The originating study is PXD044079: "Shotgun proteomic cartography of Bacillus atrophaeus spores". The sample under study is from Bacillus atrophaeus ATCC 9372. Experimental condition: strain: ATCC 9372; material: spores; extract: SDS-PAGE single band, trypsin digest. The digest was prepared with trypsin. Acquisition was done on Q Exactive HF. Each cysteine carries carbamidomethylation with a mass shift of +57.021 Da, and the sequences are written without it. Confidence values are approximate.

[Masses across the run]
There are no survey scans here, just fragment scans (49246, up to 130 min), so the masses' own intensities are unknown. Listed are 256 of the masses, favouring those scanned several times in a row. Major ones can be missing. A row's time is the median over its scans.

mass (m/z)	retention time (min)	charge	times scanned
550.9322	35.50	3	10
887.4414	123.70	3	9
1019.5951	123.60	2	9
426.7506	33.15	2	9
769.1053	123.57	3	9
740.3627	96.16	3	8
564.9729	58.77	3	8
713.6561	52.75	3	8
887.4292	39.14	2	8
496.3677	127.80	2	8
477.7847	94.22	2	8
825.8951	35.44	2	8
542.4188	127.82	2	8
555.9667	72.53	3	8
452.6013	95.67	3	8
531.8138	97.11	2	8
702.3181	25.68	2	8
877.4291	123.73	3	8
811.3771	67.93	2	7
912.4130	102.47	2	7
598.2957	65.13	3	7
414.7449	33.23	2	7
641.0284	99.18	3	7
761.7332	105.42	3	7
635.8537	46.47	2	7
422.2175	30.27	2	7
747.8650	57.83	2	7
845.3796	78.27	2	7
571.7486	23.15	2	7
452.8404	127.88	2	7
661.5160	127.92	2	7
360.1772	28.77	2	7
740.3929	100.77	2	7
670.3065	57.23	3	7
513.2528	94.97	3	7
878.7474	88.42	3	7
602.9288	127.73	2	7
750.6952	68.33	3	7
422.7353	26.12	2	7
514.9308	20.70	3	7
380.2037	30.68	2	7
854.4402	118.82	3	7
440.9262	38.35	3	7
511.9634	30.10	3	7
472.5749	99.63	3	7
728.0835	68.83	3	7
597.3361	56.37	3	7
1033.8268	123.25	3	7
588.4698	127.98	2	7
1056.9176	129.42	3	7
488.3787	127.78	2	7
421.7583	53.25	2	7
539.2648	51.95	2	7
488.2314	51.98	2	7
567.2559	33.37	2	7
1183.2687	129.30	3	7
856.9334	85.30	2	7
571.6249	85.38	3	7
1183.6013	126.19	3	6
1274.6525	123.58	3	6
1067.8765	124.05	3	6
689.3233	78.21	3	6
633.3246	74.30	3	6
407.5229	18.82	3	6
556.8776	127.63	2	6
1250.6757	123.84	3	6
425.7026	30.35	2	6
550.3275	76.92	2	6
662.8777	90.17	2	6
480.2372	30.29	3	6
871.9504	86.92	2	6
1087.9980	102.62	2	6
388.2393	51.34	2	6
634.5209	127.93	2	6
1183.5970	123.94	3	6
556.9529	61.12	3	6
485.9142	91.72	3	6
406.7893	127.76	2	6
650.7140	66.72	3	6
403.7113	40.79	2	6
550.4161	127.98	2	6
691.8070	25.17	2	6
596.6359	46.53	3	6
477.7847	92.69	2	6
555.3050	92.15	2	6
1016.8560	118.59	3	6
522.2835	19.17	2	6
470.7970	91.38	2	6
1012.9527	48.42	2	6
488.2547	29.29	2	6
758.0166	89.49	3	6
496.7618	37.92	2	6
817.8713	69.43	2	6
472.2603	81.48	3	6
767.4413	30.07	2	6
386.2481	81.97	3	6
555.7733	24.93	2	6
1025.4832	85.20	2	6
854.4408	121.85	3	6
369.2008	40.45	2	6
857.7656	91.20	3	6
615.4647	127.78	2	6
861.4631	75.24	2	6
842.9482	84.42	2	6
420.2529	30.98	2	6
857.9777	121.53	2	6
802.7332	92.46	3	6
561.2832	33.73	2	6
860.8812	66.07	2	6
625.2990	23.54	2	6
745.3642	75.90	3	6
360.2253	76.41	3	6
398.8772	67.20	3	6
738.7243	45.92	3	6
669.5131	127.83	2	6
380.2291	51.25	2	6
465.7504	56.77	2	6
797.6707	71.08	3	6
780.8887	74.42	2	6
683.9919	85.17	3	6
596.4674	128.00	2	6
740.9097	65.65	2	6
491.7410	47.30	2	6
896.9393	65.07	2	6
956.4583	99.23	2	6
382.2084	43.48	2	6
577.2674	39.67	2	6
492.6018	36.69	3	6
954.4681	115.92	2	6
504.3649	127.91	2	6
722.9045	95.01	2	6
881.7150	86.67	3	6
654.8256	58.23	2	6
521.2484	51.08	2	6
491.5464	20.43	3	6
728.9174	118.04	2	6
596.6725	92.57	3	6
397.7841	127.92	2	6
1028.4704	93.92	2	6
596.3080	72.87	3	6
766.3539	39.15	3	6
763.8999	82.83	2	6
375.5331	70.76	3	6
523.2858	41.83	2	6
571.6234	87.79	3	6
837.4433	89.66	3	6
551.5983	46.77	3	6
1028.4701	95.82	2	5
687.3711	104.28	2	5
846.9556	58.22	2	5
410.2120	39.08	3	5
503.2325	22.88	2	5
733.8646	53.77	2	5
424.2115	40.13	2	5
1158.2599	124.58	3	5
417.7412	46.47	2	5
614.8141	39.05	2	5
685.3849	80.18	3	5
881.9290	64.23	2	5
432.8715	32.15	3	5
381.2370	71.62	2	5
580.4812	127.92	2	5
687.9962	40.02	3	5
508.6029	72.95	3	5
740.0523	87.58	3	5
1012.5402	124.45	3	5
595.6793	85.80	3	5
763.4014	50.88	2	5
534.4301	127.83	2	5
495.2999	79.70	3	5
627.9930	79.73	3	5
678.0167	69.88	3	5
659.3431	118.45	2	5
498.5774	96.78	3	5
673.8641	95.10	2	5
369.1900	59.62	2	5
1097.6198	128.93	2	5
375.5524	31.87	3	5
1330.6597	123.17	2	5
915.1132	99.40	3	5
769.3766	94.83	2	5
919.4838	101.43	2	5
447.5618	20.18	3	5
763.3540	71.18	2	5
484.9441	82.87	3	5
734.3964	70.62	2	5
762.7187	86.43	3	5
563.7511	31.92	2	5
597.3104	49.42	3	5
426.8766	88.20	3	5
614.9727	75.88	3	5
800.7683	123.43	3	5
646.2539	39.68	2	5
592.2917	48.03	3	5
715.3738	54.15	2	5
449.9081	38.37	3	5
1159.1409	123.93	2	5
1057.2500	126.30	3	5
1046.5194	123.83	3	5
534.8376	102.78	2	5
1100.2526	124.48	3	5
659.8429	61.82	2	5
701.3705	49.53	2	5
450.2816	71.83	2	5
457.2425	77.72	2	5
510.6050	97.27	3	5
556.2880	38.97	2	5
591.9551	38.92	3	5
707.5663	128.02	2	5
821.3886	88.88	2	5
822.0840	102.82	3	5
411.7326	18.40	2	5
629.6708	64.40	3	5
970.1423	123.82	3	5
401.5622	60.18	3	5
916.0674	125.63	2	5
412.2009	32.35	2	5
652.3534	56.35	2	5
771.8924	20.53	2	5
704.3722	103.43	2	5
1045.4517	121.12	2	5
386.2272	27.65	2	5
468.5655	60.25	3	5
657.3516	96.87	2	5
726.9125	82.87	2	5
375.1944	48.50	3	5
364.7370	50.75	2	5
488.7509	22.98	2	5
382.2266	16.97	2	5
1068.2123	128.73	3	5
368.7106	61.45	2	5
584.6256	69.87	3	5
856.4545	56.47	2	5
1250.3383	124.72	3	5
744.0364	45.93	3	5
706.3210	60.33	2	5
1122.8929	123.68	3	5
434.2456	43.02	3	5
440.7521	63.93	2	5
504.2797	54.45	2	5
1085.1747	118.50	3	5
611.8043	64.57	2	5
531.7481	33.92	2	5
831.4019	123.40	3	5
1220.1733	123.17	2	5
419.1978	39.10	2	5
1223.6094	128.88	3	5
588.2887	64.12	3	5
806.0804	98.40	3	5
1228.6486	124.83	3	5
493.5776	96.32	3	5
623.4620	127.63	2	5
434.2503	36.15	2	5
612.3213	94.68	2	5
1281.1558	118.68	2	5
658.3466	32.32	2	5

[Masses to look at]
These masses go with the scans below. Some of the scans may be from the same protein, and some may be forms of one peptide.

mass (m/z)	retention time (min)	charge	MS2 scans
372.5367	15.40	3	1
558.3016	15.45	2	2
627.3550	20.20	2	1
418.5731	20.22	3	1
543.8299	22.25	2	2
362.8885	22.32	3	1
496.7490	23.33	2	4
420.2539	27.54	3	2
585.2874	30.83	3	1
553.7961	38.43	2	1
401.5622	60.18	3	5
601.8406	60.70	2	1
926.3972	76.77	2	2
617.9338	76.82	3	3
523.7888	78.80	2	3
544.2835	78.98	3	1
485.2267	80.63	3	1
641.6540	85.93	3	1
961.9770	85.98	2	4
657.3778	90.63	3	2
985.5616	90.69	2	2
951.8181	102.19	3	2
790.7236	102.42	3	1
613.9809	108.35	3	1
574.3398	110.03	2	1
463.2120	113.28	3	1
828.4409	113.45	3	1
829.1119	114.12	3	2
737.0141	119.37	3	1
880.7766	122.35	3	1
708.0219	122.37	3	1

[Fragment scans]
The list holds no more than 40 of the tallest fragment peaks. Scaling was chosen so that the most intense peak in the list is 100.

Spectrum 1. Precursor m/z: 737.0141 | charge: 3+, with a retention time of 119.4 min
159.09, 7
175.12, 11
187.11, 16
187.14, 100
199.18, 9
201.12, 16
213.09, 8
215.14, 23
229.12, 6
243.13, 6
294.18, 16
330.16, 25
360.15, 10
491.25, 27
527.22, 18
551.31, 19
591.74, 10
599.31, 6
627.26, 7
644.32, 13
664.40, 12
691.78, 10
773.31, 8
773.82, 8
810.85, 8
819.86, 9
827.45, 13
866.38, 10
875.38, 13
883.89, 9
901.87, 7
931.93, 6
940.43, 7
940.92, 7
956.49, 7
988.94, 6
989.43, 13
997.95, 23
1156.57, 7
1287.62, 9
Peak identities: y2 294.18, y5 551.31, y6 664.40, y7 827.45, y8 956.49, y10 1156.57, y14++ 819.86, y15++ 883.89, y16++ 940.43, y17++ 997.95, b2 215.14, b3 330.16, y14-H2O++ 810.85, y15-NH3++ 875.38, y16-NH3++ 931.93, y17-H2O++ 988.94, y17-NH3++ 989.43, a2 187.14, int. IS 201.12, int. LD 229.12
Leading candidate: TLDIQLTDDEAEYISGIFK with a calcium ion in place of two protons (+37.947 Da) (unlocalised) (fairly confident, 90%)
Protein: Ion channel associated enzyme (BATR1942_20010, A0ABM5M4F4)

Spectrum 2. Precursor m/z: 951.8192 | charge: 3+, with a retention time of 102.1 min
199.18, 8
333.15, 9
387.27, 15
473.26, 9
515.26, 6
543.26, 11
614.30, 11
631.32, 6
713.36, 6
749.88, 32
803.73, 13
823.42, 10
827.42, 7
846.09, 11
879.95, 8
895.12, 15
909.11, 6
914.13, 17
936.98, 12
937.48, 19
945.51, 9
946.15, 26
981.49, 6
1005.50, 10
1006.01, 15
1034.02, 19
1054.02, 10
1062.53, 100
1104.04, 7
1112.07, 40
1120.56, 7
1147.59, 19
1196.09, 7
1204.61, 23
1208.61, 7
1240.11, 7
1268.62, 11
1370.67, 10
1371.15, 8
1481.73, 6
Peak identities: y3 387.27, y8 945.51, y8++ 473.26, y13++ 749.88, y14++ 823.42, y15++ 879.95, y16++ 936.98, y17++ 1005.50, y18++ 1034.02, y19++ 1062.53, y20++ 1112.07, y21++ 1147.59, y22++ 1204.61, y23++ 1240.11, y24++ 1268.62, y24+++ 846.09, y26++ 1370.67, b7 631.32, b11 981.49, b13 1208.61, y13-NH3 1481.73, y19-NH3++ 1054.02, y22-NH3++ 1196.09, b6-NH3 543.26, b7-NH3 614.30, b8-NH3 713.36, b10-NH3 827.42, p-NH3+++ 946.15, int. GFGA 333.15, y16++ 13C 937.48
Leading candidate: IGFGANAVGGHNLFPNLNDETGRDLVR (confident, 99%)
Protein: Ion channel associated enzyme (BATR1942_20010, A0ABM5M4F4)

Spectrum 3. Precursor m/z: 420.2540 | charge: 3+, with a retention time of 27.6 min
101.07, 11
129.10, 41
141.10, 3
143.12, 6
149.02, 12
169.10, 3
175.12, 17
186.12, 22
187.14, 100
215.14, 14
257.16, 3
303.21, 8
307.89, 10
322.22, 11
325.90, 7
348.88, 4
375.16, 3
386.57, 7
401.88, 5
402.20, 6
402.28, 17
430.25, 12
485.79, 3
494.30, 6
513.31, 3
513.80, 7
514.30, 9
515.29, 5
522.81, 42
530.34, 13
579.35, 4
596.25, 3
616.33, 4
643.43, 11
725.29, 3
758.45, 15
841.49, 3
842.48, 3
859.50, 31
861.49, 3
Peak identities: y1 175.12, y2 303.21, y3 402.28, y4 530.34, y5 643.43, y5++ 322.22, y6 758.45, y7 859.50, y7++ 430.25, y8++ 494.30, y9++ 522.81, y9+++ 348.88, y10++ 579.35, y10+++ 386.57, b2 215.14, b6 616.33, y4-NH3 513.31, y4-NH3++ 257.16, y7-H2O 841.49, y7-NH3 842.48, y8-NH3++ 485.79, y9-H2O++ 513.80, y9-NH3++ 514.30, a2 187.14, int. GK 186.12, int. GKTD 402.20, imm Q 101.07
Leading candidate: TLGKTDLQVKR (confident, 99%)
Protein: Ion channel associated enzyme (BATR1942_20010, A0ABM5M4F4)

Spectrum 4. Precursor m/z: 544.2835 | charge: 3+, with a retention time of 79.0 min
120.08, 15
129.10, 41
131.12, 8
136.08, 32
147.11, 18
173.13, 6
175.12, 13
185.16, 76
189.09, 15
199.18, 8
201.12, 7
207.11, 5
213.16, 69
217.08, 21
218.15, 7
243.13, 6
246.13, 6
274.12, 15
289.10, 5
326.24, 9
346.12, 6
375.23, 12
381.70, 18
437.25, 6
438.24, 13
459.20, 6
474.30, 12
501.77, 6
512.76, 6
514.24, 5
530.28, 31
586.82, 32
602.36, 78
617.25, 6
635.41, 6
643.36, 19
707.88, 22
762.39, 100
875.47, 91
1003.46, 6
Peak identities: y1 175.12, y8++ 437.25, y9++ 501.77, y10++ 530.28, y11++ 586.82, y12++ 643.36, y13++ 707.88, b2 217.08, b3 346.12, b4 459.20, a2 189.09
Leading candidate: SEELIGEIVSERGGR (confident, 99%)
Protein: Ion channel associated enzyme (BATR1942_20010, A0ABM5M4F4)

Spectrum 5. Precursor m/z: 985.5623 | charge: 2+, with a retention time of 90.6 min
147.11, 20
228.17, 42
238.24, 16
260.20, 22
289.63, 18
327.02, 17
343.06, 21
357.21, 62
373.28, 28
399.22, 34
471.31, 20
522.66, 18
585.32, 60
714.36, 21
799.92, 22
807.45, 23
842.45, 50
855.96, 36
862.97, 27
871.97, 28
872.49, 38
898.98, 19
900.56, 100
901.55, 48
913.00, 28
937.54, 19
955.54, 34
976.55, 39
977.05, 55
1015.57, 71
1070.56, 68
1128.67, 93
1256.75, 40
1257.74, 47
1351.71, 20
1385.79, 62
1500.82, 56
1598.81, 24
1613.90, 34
Peak identities: y1 147.11, y2 260.20, y3 373.28, y8 900.56, y9 1015.57, y10 1128.67, y11 1256.75, y12 1385.79, y13 1500.82, y14 1613.90, y14++ 807.45, y15++ 871.97, b2 228.17, b3 357.21, b5 585.32, b6 714.36, b7 842.45, b8 955.54, b9 1070.56, b15++ 855.96, y15-H2O++ 862.97, b8-H2O 937.54, b12-NH3 1351.71, p-H2O++ 976.55, p-NH3++ 977.05, y11 13C 1257.74
Leading candidate: VKEIDEKLDGQLTQLLK (confident, 99%)
Protein: Probable cytosol aminopeptidase (pepA, A0ABN3ZFQ5)

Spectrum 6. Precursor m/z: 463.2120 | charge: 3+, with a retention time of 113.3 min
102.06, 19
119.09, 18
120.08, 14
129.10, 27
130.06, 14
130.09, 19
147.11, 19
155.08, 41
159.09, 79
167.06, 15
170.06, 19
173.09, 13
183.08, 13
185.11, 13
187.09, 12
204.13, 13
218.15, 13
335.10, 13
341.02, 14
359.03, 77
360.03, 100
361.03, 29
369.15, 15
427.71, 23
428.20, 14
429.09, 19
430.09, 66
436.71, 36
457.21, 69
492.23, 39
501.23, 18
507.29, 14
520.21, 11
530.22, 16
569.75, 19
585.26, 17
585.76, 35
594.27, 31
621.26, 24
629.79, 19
Peak identities: y1 147.11, y2 204.13, y5 507.29, y8++ 436.71, y9++ 501.23, y10++ 594.27, y11++ 629.79, y1-H2O 129.10, y1-NH3 130.09, y8-H2O++ 427.71, y8-NH3++ 428.20, y9-H2O++ 492.23, y10-H2O++ 585.26, y10-NH3++ 585.76, b2-H2O 183.08, b3-H2O 369.15, a1 102.06, a2 173.09, p-H2O+++ 457.21, imm F 120.08, imm W 159.09
Leading candidate: EAWEDVIGFVGK, carrying a calcium ion in place of two protons (+37.947 Da) at an undetermined site (fairly confident, 90%)
Protein: Probable cytosol aminopeptidase (pepA, A0ABN3ZFQ5)

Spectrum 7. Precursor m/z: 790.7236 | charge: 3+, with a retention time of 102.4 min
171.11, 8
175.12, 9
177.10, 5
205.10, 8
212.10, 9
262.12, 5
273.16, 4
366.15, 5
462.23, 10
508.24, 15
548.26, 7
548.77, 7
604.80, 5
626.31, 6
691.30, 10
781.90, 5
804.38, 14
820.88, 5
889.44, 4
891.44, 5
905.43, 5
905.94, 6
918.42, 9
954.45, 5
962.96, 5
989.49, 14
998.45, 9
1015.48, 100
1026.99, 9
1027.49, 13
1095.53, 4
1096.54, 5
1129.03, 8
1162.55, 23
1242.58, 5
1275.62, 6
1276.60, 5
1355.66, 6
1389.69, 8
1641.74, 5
Relative to scan 2, this peptide measures about 483.29 Da lighter. Moved by the same mass, divided by the ion's charge: that scan's y8 to 462.23 (y4 here), y13++ to 508.24 (y9++ here), y19++ to 820.88 (y15++ here), y21++ to 905.94 (y17++ here), y22++ to 962.96 (y18++ here).
Peak identities: y1 175.12, y4 462.23, y6 691.30, y7 804.38, y8 918.42, y9 1015.48, y9++ 508.24, y10 1162.55, y11 1275.62, y12 1389.69, y15++ 820.88, y17++ 905.94, y18++ 962.96, y20++ 1026.99, y22++ 1129.03, b2 171.11, b12 1095.53, b12++ 548.26, b13++ 604.80, b14 1355.66, y9-NH3 998.45, y18-NH3++ 954.45, y19-H2O++ 989.49, int. GF-CO 177.10, int. GF 205.10, int. PN 212.10, int. GFG 262.12, int. GGHN 366.15, y20++ 13C 1027.49, b12 13C 1096.54
Leading candidate: IGFGANAVGGHNLFPNLNDETGR (confident, 99%)
Protein: Ion channel associated enzyme (BATR1942_20010, A0ABM5M4F4)

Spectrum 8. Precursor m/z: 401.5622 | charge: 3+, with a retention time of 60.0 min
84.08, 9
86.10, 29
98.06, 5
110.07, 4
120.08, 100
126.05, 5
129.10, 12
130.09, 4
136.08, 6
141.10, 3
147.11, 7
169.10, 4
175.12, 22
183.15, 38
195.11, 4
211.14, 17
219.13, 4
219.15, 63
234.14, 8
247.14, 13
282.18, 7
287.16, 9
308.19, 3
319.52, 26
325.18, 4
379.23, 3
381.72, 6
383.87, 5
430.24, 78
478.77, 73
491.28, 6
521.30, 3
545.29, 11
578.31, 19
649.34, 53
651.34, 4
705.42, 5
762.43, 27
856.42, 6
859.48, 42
Peak identities: y1 175.12, y4 491.28, y5 578.31, y6 649.34, y6++ 325.18, y7 762.43, y7++ 381.72, y8 859.48, y8++ 430.24, y8+++ 287.16, y9++ 478.77, y9+++ 319.52, b2 247.14, a2 219.15, int. PL-CO 183.15, int. PP 195.11, int. PL 211.14, int. PLA 282.18, int. PPL 308.19, int. PPLA 379.23, imm K-NH3 84.08, imm L/I 86.10, imm F 120.08
Leading candidate: VFPPLASGMKR (confident, 99%)
Protein: Probable cytosol aminopeptidase (pepA, A0ABN3ZFQ5)

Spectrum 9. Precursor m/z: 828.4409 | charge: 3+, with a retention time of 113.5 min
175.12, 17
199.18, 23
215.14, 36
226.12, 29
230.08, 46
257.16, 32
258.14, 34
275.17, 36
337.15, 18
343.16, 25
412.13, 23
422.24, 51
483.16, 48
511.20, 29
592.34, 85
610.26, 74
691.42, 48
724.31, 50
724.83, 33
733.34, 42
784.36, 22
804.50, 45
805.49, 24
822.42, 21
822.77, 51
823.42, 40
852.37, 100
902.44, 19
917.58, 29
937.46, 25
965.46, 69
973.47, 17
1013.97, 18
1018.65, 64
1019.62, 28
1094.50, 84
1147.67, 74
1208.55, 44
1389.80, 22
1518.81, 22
Peak identities: none made
Leading candidate: unknown

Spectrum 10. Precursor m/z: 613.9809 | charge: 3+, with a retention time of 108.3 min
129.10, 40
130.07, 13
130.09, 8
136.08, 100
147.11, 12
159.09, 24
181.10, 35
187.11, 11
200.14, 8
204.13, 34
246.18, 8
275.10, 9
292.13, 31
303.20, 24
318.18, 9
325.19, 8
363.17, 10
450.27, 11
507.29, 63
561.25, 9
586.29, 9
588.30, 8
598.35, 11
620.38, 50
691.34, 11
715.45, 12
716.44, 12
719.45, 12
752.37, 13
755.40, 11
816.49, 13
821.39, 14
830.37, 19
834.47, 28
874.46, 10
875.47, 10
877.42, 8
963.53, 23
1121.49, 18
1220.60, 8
Relative to scan 6, this peptide measures about 452.31 Da heavier. Recurring here: scan 6's y1, y2 and y5.
Peak identities: y1 147.11, y2 204.13, y3 303.20, y4 450.27, y5 507.29, y6 620.38, y7 719.45, y8 834.47, b2 292.13, b3 363.17, b6 691.34, b7 877.42, b9 1121.49, b9++ 561.25, y1-H2O 129.10, y1-NH3 130.09, y2-NH3 187.11, b2-NH3 275.10, int. AK 200.14, int. IGF 318.18, imm Y 136.08, imm W 159.09
Leading candidate: YQAKEAWEDVIGFVGK (confident, 99%)
Protein: Probable cytosol aminopeptidase (pepA, A0ABN3ZFQ5)

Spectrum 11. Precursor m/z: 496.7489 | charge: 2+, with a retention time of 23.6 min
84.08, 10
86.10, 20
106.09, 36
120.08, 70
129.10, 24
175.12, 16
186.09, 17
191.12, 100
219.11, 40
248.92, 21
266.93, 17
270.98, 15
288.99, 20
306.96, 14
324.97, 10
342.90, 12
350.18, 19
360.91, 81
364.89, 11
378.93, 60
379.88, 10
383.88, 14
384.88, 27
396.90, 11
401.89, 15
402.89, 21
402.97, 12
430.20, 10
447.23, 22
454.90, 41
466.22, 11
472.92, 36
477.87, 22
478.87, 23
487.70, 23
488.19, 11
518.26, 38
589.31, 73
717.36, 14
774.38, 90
Peak identities: y1 175.12, y4 447.23, y5 518.26, y6 589.31, y7 717.36, y8 774.38, b2 219.11, y7-H2O++ 350.18, a2 191.12, int. GQ 186.09, imm F 120.08
Leading candidate: AFGQAANSAR (confident, 99%)
Protein: Probable cytosol aminopeptidase (pepA, A0ABN3ZFQ5)

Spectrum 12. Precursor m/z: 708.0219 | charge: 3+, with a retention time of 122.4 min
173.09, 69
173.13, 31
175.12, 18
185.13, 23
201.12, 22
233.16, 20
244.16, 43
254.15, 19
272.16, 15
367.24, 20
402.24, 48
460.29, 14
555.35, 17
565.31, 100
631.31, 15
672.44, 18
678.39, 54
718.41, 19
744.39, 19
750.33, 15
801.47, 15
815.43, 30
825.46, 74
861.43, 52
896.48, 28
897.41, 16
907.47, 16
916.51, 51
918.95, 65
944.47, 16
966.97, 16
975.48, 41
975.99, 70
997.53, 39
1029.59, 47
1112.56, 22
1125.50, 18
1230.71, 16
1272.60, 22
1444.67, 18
Peak identities: y1 175.12, y4 402.24, y5 565.31, y6 678.39, y7 825.46, y8 896.48, y9 997.53, y10 1112.56, y17++ 918.95, y18++ 975.48, b2 173.09, b8 750.33, b9 897.41, b11 1125.50, b14 1444.67, y18-NH3++ 966.97, int. AL 185.13, y18++ 13C 975.99
Leading candidate: TALDGGVNFIDTAFIYGLGR, carrying a sodium ion in place of a proton (+21.982 Da) at an undetermined site (fairly confident, 90%)
Protein: Ion channel associated enzyme (BATR1942_20010, A0ABM5M4F4)

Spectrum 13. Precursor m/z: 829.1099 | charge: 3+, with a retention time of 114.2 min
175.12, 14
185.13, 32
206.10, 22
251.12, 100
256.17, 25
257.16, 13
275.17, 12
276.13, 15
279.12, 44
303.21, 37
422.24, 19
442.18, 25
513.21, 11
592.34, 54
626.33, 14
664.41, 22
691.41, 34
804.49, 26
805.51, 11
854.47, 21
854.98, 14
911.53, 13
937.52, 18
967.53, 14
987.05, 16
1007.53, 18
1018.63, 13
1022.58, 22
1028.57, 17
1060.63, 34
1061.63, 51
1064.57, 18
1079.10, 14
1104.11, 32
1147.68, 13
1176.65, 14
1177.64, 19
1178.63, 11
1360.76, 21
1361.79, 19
Peak identities: y2 275.17, y3 422.24, y5 592.34, y6 691.41, y7 804.49, y9 1018.63, y10 1147.68, y16++ 937.52, y17++ 987.05, y18++ 1022.58, y19++ 1104.11, y20++ 1177.64, b2 279.12, b3 442.18, b4 513.21, a2 251.12, int. FQ 276.13
Leading candidate: MFYAVNQLENKETLLVGLFQK (confident, 99%)
Protein: Probable cytosol aminopeptidase (pepA, A0ABN3ZFQ5)

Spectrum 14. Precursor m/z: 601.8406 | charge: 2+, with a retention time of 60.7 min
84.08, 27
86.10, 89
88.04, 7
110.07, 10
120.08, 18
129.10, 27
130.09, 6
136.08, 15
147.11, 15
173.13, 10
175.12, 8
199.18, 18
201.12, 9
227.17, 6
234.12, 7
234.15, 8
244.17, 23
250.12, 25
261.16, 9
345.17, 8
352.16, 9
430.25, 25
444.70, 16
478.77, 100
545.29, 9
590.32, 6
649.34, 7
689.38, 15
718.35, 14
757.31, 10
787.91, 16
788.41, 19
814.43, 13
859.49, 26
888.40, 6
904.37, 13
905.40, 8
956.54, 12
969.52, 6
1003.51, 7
Same neutral mass as scan 8, in a different charge state. The peaks in common include scan 8's y1, y8, y8++ and y9++.
Peak identities: y1 175.12, y8 859.49, y8++ 430.25, y9 956.54, y9++ 478.77, imm K-NH3 84.08, imm L/I 86.10, imm F 120.08
Leading candidate: VFPPLASGMKR (fairly confident, 90%)
Protein: Probable cytosol aminopeptidase (pepA, A0ABN3ZFQ5)

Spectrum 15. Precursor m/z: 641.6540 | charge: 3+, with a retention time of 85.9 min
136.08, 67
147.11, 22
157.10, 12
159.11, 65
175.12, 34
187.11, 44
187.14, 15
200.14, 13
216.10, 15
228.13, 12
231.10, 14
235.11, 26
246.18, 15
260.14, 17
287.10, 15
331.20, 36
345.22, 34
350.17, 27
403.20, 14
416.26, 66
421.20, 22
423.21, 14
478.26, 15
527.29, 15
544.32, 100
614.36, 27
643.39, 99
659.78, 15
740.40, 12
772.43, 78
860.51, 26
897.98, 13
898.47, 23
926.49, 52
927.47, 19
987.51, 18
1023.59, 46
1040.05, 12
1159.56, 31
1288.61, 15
Peak identities: y1 175.12, y3 345.22, y4 416.26, y5 544.32, y6 643.39, y7 772.43, y11 1159.56, y12 1288.61, b2 187.11, b3 350.17, b4 421.20, y5-NH3 527.29, b4-H2O 403.20, a2 159.11, int. VQ-CO 200.14, int. SQ 216.10, int. VQ 228.13, int. TE 231.10, int. YA 235.11, imm Y 136.08
Leading candidate: SVYALTEGDSQEVQAGLR (confident, 99%)
Protein: Probable cytosol aminopeptidase (pepA, A0ABN3ZFQ5)

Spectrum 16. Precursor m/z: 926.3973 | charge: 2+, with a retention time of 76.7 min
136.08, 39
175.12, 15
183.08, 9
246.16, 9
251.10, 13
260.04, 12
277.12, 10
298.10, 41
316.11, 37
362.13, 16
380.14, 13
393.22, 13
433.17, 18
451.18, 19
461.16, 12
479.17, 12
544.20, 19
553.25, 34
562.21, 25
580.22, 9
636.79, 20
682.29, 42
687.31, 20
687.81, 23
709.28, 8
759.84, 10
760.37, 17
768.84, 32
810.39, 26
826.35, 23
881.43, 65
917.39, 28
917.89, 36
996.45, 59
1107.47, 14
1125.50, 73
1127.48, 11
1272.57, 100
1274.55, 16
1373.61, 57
Peak identities: y1 175.12, y2 246.16, y3 393.22, y4 553.25, y5 682.29, y6 810.39, y7 881.43, y8 996.45, y9 1125.50, y10 1272.57, y10++ 636.79, y11 1373.61, y11++ 687.31, y12++ 768.84, y13++ 826.35, b3 316.11, b4 479.17, b5 580.22, y9-H2O 1107.47, y12-H2O++ 759.84, b2-H2O 183.08, b3-H2O 298.10, b4-H2O 461.16, b5-H2O 562.21, b6-H2O 709.28, a4 451.18, p-H2O++ 917.39, p-NH3++ 917.89, int. FE 277.12, int. DYT-H2O 362.13, int. DYT 380.14, imm Y 136.08, y11++ 13C 687.81
Leading candidate: EADYTFEDAKECFAR (confident, 99%)
Protein: Probable cytosol aminopeptidase (pepA, A0ABN3ZFQ5)

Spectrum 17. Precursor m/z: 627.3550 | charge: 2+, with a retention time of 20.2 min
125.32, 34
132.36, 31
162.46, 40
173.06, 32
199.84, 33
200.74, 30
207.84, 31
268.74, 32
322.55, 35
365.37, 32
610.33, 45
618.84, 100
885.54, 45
Peak identities: y7 885.54, b5 610.33, p-NH3++ 618.84
Leading candidate: RPDQLKNNLR (tentative, 60%)
Protein: Ion channel associated enzyme (BATR1942_20010, A0ABM5M4F4), if the peptide is right

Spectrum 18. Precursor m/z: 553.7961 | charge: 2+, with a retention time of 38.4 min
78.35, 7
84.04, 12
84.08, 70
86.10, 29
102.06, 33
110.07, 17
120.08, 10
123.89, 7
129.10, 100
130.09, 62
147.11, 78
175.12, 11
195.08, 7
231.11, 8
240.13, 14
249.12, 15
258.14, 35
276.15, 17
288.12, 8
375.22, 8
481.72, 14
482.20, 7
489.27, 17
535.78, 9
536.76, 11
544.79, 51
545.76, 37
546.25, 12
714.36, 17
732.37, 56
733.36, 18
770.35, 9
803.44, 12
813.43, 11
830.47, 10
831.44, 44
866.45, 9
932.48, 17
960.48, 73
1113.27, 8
Peak identities: y1 147.11, y2 276.15, y3 375.22, y7 830.47, y8++ 489.27, b6 732.37, b7 831.44, b8 960.48, y1-H2O 129.10, y1-NH3 130.09, y2-H2O 258.14, b6-H2O 714.36, b7-H2O 813.43, a1 102.06, a2 249.12, a7 803.44, a8 932.48, p-H2O++ 544.79, imm E-H2O 84.04, imm K-NH3 84.08, imm L/I 86.10, imm F 120.08
Leading candidate: EFLRGEVEK (confident, 99%)
Protein: Ion channel associated enzyme (BATR1942_20010, A0ABM5M4F4)

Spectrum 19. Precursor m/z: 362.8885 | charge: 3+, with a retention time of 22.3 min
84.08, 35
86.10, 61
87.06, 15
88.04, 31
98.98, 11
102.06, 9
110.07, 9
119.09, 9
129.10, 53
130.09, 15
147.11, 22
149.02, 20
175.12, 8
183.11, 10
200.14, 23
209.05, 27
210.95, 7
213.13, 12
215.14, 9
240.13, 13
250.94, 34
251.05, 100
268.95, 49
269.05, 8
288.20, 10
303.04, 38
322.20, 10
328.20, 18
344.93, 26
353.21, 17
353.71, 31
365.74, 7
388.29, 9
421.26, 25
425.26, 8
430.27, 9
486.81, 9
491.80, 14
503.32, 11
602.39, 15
Peak identities: y1 147.11, y3 388.29, y4 503.32, y5 602.39, y6++ 365.74, y7++ 430.27, y8++ 486.81, y1-H2O 129.10, y1-NH3 130.09, y7-H2O++ 421.26, a1 87.06, a2 200.14, imm K-NH3 84.08, imm L/I 86.10, imm D 88.04, imm E 102.06
Leading candidate: NLEKVDKLK (confident, 99%)
Protein: Ion channel associated enzyme (BATR1942_20010, A0ABM5M4F4)

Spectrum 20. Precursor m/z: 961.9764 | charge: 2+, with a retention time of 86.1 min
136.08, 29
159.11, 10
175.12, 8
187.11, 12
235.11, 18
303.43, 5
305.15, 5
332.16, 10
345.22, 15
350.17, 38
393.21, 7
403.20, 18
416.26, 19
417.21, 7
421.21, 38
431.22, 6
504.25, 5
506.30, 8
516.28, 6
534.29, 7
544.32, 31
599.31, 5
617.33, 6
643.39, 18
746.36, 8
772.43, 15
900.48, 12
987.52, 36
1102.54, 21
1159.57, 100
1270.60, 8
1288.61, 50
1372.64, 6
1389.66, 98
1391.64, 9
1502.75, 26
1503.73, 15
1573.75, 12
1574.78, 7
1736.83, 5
Same neutral mass as scan 15, in a different charge state and at about the same time. Shared peaks include scan 15's y1, y3, y4, y5, y6, y7, y11 and y12.
Peak identities: y1 175.12, y3 345.22, y4 416.26, y5 544.32, y6 643.39, y7 772.43, y8 900.48, y9 987.52, y10 1102.54, y11 1159.57, y12 1288.61, y13 1389.66, y14 1502.75, y16 1736.83, b2 187.11, b3 350.17, b4 421.21, b5 534.29, y12-H2O 1270.60, y13-NH3 1372.64, b3-H2O 332.16, b4-H2O 403.20, b5-H2O 516.28, b6-H2O 617.33, b7-H2O 746.36, a2 159.11, a4 393.21, a5 506.30, int. YA 235.11, imm Y 136.08
Leading candidate: SVYALTEGDSQEVQAGLR (confident, 99%)
Protein: Probable cytosol aminopeptidase (pepA, A0ABN3ZFQ5)

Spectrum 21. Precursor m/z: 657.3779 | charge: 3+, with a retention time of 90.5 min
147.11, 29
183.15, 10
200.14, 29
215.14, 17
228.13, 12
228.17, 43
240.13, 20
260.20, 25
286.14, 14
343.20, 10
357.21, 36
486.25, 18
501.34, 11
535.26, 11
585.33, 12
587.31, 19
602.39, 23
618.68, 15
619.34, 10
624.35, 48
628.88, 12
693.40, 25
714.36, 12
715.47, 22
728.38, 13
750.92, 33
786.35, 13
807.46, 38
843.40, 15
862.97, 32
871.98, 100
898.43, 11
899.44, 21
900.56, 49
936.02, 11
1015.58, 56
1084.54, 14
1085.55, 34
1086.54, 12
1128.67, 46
The same neutral mass as scan 5, in a different charge state and at about the same time. Recurring here: scan 5's b6, y1, y2, y8, y9, y10, y14++ and y15++.
Peak identities: y1 147.11, y2 260.20, y4 501.34, y5 602.39, y6 715.47, y8 900.56, y9 1015.58, y10 1128.67, y11++ 628.88, y12++ 693.40, y13++ 750.92, y14++ 807.46, y15++ 871.98, y16++ 936.02, y16+++ 624.35, b2 228.17, b3 357.21, b5 585.33, b6 714.36, y15-H2O++ 862.97, int. LT 215.14, int. LDG 286.14, int. QLT 343.20, int. KEID 486.25
Leading candidate: VKEIDEKLDGQLTQLLK (confident, 99%)
Protein: Probable cytosol aminopeptidase (pepA, A0ABN3ZFQ5)

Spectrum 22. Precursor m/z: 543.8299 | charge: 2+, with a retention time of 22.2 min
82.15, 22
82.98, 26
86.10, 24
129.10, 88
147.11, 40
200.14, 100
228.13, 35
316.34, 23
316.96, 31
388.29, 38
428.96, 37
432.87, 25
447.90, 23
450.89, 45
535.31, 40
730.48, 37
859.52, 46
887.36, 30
Peak identities: y1 147.11, y3 388.29, y6 730.48, y7 859.52, b2 228.13, y1-H2O 129.10, a2 200.14, p-NH3++ 535.31, imm L/I 86.10
Leading candidate: NLEKVDKLK (confident, 99%)
Protein: Ion channel associated enzyme (BATR1942_20010, A0ABM5M4F4)

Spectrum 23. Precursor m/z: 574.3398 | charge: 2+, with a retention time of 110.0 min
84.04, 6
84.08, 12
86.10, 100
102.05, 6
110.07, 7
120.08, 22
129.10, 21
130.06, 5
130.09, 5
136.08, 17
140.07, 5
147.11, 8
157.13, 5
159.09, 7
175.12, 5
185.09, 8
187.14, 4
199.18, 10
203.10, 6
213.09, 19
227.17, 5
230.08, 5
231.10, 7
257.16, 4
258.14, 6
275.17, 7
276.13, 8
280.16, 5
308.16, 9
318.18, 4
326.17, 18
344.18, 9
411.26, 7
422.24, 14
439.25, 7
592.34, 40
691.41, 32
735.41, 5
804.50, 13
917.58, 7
Compared with scan 13, this peptide measures about 1337.64 Da lighter. The peaks in common include scan 13's y2, y3, y5, y6 and y7.
Peak identities: y1 147.11, y2 275.17, y3 422.24, y5 592.34, y6 691.41, y7 804.50, y8 917.58, b2 231.10, b3 344.18, y1-H2O 129.10, y1-NH3 130.09, y2-H2O 257.16, y2-NH3 258.14, b2-H2O 213.09, b3-H2O 326.17, b4-H2O 439.25, a1 102.05, a2 203.10, int. LL-CO 199.18, int. LL 227.17, int. FQ 276.13, int. GLF 318.18, imm E-H2O 84.04, imm K-NH3 84.08, imm L/I 86.10, imm F 120.08
Leading candidate: ETLLVGLFQK (confident, 99%)
Protein: Probable cytosol aminopeptidase (pepA, A0ABN3ZFQ5)

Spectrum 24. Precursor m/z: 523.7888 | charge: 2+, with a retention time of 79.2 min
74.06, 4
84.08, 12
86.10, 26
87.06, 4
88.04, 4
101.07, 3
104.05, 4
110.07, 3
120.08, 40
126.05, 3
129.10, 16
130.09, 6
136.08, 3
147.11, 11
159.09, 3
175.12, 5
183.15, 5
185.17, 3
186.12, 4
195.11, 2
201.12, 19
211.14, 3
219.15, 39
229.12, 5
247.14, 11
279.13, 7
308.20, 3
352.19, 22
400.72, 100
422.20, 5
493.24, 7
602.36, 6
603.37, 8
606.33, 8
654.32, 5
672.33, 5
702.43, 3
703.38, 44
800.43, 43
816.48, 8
Compared with scan 8, this peptide measures about 156.10 Da lighter. Shared peaks include that scan's b2. Moved by the same mass, divided by the ion's charge: scan 8's y5 to 422.20 (y4 here), y6 to 493.24 (y5 here), y7 to 606.33 (y6 here), y8 to 703.38 (y7 here), y8++ to 352.19 (y7++ here).
Peak identities: y1 147.11, y4 422.20, y5 493.24, y6 606.33, y7 703.38, y7++ 352.19, y8 800.43, y8++ 400.72, b2 247.14, y1-H2O 129.10, y1-NH3 130.09, a2 219.15, int. PL-CO 183.15, int. PP 195.11, int. PL 211.14, int. PPL 308.20, imm K-NH3 84.08, imm L/I 86.10, imm M 104.05, imm F 120.08
Leading candidate: VFPPLASGMK (confident, 99%)
Protein: Probable cytosol aminopeptidase (pepA, A0ABN3ZFQ5)

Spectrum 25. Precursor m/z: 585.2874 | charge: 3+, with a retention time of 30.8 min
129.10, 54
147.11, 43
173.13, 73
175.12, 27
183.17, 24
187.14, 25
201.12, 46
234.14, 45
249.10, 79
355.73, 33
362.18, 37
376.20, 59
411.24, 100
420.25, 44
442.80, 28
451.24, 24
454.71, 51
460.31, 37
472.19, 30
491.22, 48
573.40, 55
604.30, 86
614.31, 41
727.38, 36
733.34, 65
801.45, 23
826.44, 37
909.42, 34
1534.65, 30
Peak identities: y1 175.12, y3 376.20, y4 491.22, y5 604.30, y6 733.34, b9++ 454.71
Leading candidate: GAHKEVNGDIELDNSR (fairly confident, 90%)
Protein: Ion channel associated enzyme (BATR1942_20010, A0ABM5M4F4)

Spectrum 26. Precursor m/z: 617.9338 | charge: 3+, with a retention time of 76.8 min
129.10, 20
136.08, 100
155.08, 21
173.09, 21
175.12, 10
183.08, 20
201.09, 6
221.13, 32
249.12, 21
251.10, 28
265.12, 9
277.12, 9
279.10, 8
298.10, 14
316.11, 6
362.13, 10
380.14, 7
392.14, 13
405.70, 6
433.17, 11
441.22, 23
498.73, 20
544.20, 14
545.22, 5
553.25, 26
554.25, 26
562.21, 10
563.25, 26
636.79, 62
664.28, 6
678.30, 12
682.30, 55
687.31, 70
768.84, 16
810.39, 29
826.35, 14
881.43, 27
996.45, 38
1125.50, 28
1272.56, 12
Same neutral mass as scan 16, in a different charge state and at about the same time. Recurring here: that scan's y7, y8, y9, y10, y10++, y11++, y12++ and y13++.
Peak identities: y1 175.12, y4 553.25, y5 682.30, y6 810.39, y6++ 405.70, y7 881.43, y7++ 441.22, y8 996.45, y8++ 498.73, y9 1125.50, y9++ 563.25, y10 1272.56, y10++ 636.79, y11++ 687.31, y12++ 768.84, y13++ 826.35, b2 201.09, b3 316.11, y5-H2O 664.28, y9-H2O++ 554.25, y11-H2O++ 678.30, b2-H2O 183.08, b3-H2O 298.10, b5-H2O 562.21, a2 173.09, int. TF-CO 221.13, int. TF 249.12, int. DY-CO 251.10, int. YT 265.12, int. FE 277.12, int. DY 279.10, int. DYT-H2O 362.13, int. DYT 380.14, int. FED 392.14, imm Y 136.08
Leading candidate: EADYTFEDAKECFAR (confident, 99%)
Protein: Probable cytosol aminopeptidase (pepA, A0ABN3ZFQ5)

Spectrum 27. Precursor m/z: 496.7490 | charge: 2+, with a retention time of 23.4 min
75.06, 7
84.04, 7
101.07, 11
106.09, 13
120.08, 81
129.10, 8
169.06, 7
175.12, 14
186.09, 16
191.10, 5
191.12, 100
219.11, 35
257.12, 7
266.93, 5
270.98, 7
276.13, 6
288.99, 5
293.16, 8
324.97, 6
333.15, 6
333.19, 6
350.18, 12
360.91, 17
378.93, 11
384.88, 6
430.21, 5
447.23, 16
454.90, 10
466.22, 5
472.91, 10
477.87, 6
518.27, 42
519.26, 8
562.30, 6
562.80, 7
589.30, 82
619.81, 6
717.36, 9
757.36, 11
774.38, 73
Same precursor as scan 11 and at about the same time. The peaks in common include that scan's b2, y1, y4, y5, y6, y7 and y8.
Peak identities: y1 175.12, y3 333.19, y4 447.23, y5 518.27, y6 589.30, y7 717.36, y8 774.38, b2 219.11, b3 276.13, y4-NH3 430.21, y7-H2O++ 350.18, y8-NH3 757.36, a2 191.12, int. GQ 186.09, int. GQA 257.12, int. FGQ 333.15, imm Q-NH3 84.04, imm Q 101.07, imm F 120.08
Leading candidate: AFGQAANSAR (confident, 99%)
Protein: Probable cytosol aminopeptidase (pepA, A0ABN3ZFQ5)

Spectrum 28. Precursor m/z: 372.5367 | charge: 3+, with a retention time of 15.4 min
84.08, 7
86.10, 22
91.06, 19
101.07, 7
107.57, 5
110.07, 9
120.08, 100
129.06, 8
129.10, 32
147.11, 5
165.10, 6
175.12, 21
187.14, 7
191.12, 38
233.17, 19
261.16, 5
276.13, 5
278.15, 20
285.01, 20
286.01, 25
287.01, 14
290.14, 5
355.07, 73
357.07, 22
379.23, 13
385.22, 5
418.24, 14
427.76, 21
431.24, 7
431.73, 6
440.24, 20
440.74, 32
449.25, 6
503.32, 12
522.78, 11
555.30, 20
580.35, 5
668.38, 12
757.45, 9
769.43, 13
Peak identities: y1 175.12, y2 290.14, y3 418.24, y4 555.30, y4++ 278.15, y5 668.38, y6 769.43, y6++ 385.22, y7++ 449.25, y8++ 522.78, y7-H2O++ 440.24, y7-NH3++ 440.74, a2 191.12, int. FQ 276.13, imm K-NH3 84.08, imm L/I 86.10, imm Q 101.07, imm H 110.07, imm F 120.08
Leading candidate: AFQTIHKDR (confident, 99%)
Protein: Probable cytosol aminopeptidase (pepA, A0ABN3ZFQ5)

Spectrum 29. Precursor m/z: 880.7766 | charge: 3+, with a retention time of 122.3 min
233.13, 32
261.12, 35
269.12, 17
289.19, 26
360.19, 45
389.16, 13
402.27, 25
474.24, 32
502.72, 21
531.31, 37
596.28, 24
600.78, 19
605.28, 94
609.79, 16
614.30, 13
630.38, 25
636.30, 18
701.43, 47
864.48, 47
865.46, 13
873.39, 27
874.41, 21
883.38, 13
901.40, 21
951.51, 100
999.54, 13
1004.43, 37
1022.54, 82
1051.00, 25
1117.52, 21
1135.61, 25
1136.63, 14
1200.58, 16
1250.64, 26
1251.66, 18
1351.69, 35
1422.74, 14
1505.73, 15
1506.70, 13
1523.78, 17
Peak identities: y3 289.19, y4 402.27, y5 531.31, y6 630.38, y8 864.48, y9 951.51, y10 1022.54, y13 1351.69, y14 1422.74, y15 1523.78, b2 261.12, b3 360.19, b4 474.24, b5 605.28, b8 873.39, b9 1004.43, b10 1117.52, a2 233.13, int. PGN 269.12, int. TATD 389.16, int. PGNMLT 614.30
Leading candidate: M[Oxidation]LVNMPGNMLTATDLASYAVELAAK (confident, 99%)
Protein: Probable cytosol aminopeptidase (pepA, A0ABN3ZFQ5)

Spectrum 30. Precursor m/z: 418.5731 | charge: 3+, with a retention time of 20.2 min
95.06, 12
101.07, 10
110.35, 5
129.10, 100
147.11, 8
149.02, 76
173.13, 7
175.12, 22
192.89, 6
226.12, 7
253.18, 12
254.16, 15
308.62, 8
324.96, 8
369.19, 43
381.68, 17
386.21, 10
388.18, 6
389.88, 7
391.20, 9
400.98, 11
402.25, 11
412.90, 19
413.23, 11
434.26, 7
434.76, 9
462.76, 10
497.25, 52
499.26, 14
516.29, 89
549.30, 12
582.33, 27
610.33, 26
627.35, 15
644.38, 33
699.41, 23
Peak identities: y1 175.12, y3 402.25, y4 516.29, y5 644.38, y9++ 549.30, b2 254.16, b3 369.19, b4 497.25, b5 610.33, y4-NH3 499.26, y5-NH3 627.35, y7-NH3++ 434.76, a5 582.33, p-NH3+++ 412.90, imm Q 101.07
Leading candidate: RPDQLKNNLR (confident, 99%)
Protein: Ion channel associated enzyme (BATR1942_20010, A0ABM5M4F4)

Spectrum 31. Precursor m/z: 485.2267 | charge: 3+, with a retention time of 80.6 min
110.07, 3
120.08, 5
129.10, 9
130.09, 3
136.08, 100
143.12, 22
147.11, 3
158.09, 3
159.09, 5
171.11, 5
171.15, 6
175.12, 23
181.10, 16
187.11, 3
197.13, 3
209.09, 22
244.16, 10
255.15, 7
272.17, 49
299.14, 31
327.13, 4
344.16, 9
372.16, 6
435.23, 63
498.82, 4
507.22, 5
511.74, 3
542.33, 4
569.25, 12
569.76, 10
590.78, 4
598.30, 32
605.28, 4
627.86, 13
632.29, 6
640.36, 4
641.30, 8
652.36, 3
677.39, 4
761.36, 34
Peak identities: none made
Leading candidate: no reliable match

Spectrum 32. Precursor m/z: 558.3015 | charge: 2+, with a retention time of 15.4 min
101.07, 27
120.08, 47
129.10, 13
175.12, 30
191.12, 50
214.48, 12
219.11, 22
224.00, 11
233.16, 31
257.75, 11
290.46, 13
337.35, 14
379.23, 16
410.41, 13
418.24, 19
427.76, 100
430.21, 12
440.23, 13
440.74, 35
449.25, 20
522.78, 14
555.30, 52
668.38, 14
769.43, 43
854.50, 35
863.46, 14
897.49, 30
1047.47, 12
Same neutral mass as scan 28, in a different charge state and at about the same time. Recurring here: that scan's y1, y3, y4, y5, y6, y7++ and y8++.
Peak identities: y1 175.12, y3 418.24, y4 555.30, y5 668.38, y6 769.43, y7 897.49, y7++ 449.25, y8++ 522.78, b2 219.11, y7-NH3++ 440.74, b4-H2O 430.21, a2 191.12, imm Q 101.07, imm F 120.08
Leading candidate: AFQTIHKDR (confident, 99%)
Protein: Probable cytosol aminopeptidase (pepA, A0ABN3ZFQ5)

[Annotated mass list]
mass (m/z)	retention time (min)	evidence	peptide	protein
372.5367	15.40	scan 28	AFQTIHKDR	pepA
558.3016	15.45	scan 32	AFQTIHKDR	pepA
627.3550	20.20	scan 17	RPDQLKNNLR (uncertain)	Ion channel associated enzyme (A0ABM5M4F4), if the peptide is right
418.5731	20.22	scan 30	RPDQLKNNLR	Ion channel associated enzyme (A0ABM5M4F4)
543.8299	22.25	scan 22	NLEKVDKLK	Ion channel associated enzyme (A0ABM5M4F4)
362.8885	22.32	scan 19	NLEKVDKLK	Ion channel associated enzyme (A0ABM5M4F4)
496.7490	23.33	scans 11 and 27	AFGQAANSAR	pepA
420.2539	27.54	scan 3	TLGKTDLQVKR	Ion channel associated enzyme (A0ABM5M4F4)
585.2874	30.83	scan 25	GAHKEVNGDIELDNSR	Ion channel associated enzyme (A0ABM5M4F4)
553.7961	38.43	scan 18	EFLRGEVEK	Ion channel associated enzyme (A0ABM5M4F4)
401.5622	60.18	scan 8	VFPPLASGMKR	pepA
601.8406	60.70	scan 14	VFPPLASGMKR	pepA
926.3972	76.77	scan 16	EADYTFEDAKECFAR	pepA
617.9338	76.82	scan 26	EADYTFEDAKECFAR	pepA
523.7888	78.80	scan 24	VFPPLASGMK	pepA
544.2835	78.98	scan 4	SEELIGEIVSERGGR	Ion channel associated enzyme (A0ABM5M4F4)
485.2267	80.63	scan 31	not assigned	-
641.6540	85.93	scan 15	SVYALTEGDSQEVQAGLR	pepA
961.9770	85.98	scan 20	SVYALTEGDSQEVQAGLR	pepA
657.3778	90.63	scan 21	VKEIDEKLDGQLTQLLK	pepA
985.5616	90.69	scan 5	VKEIDEKLDGQLTQLLK	pepA
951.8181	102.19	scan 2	IGFGANAVGGHNLFPNLNDETGRDLVR	Ion channel associated enzyme (A0ABM5M4F4)
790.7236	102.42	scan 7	IGFGANAVGGHNLFPNLNDETGR	Ion channel associated enzyme (A0ABM5M4F4)
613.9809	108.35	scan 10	YQAKEAWEDVIGFVGK	pepA
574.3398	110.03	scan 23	ETLLVGLFQK	pepA
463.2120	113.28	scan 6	EAWEDVIGFVGK with a calcium ion in place of two protons (+37.947 Da); the site is not settled	pepA
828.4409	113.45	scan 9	not assigned	-
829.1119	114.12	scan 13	MFYAVNQLENKETLLVGLFQK	pepA
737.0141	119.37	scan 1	TLDIQLTDDEAEYISGIFK with a calcium ion in place of two protons (+37.947 Da) (unlocalised)	Ion channel associated enzyme (A0ABM5M4F4)
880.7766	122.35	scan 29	M[Oxidation]LVNMPGNMLTATDLASYAVELAAK	pepA
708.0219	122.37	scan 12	TALDGGVNFIDTAFIYGLGR and a sodium ion in place of a proton (+21.982 Da), position not fixed by the fragments	Ion channel associated enzyme (A0ABM5M4F4)

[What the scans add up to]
- Scans 1, 2, 3, 4, 7, 12, 18, 19, 22, 25 and 30: 10 peptides of Ion channel associated enzyme (BATR1942_20010, A0ABM5M4F4). These scans cover residues 6-78, 87-111, 241-249 and 282-310 of its 310 residues. Scan 17 may belong here too.
- Scans 5, 6, 8, 10, 11, 13, 14, 15, 16, 20, 21, 23, 24, 26, 27, 28, 29 and 32: 12 peptides of Probable cytosol aminopeptidase (pepA, A0ABN3ZFQ5). These scans cover residues 1-21, 28-44, 58-68, 77-100, 152-169, 173-207 and 246-261 of its 499 residues.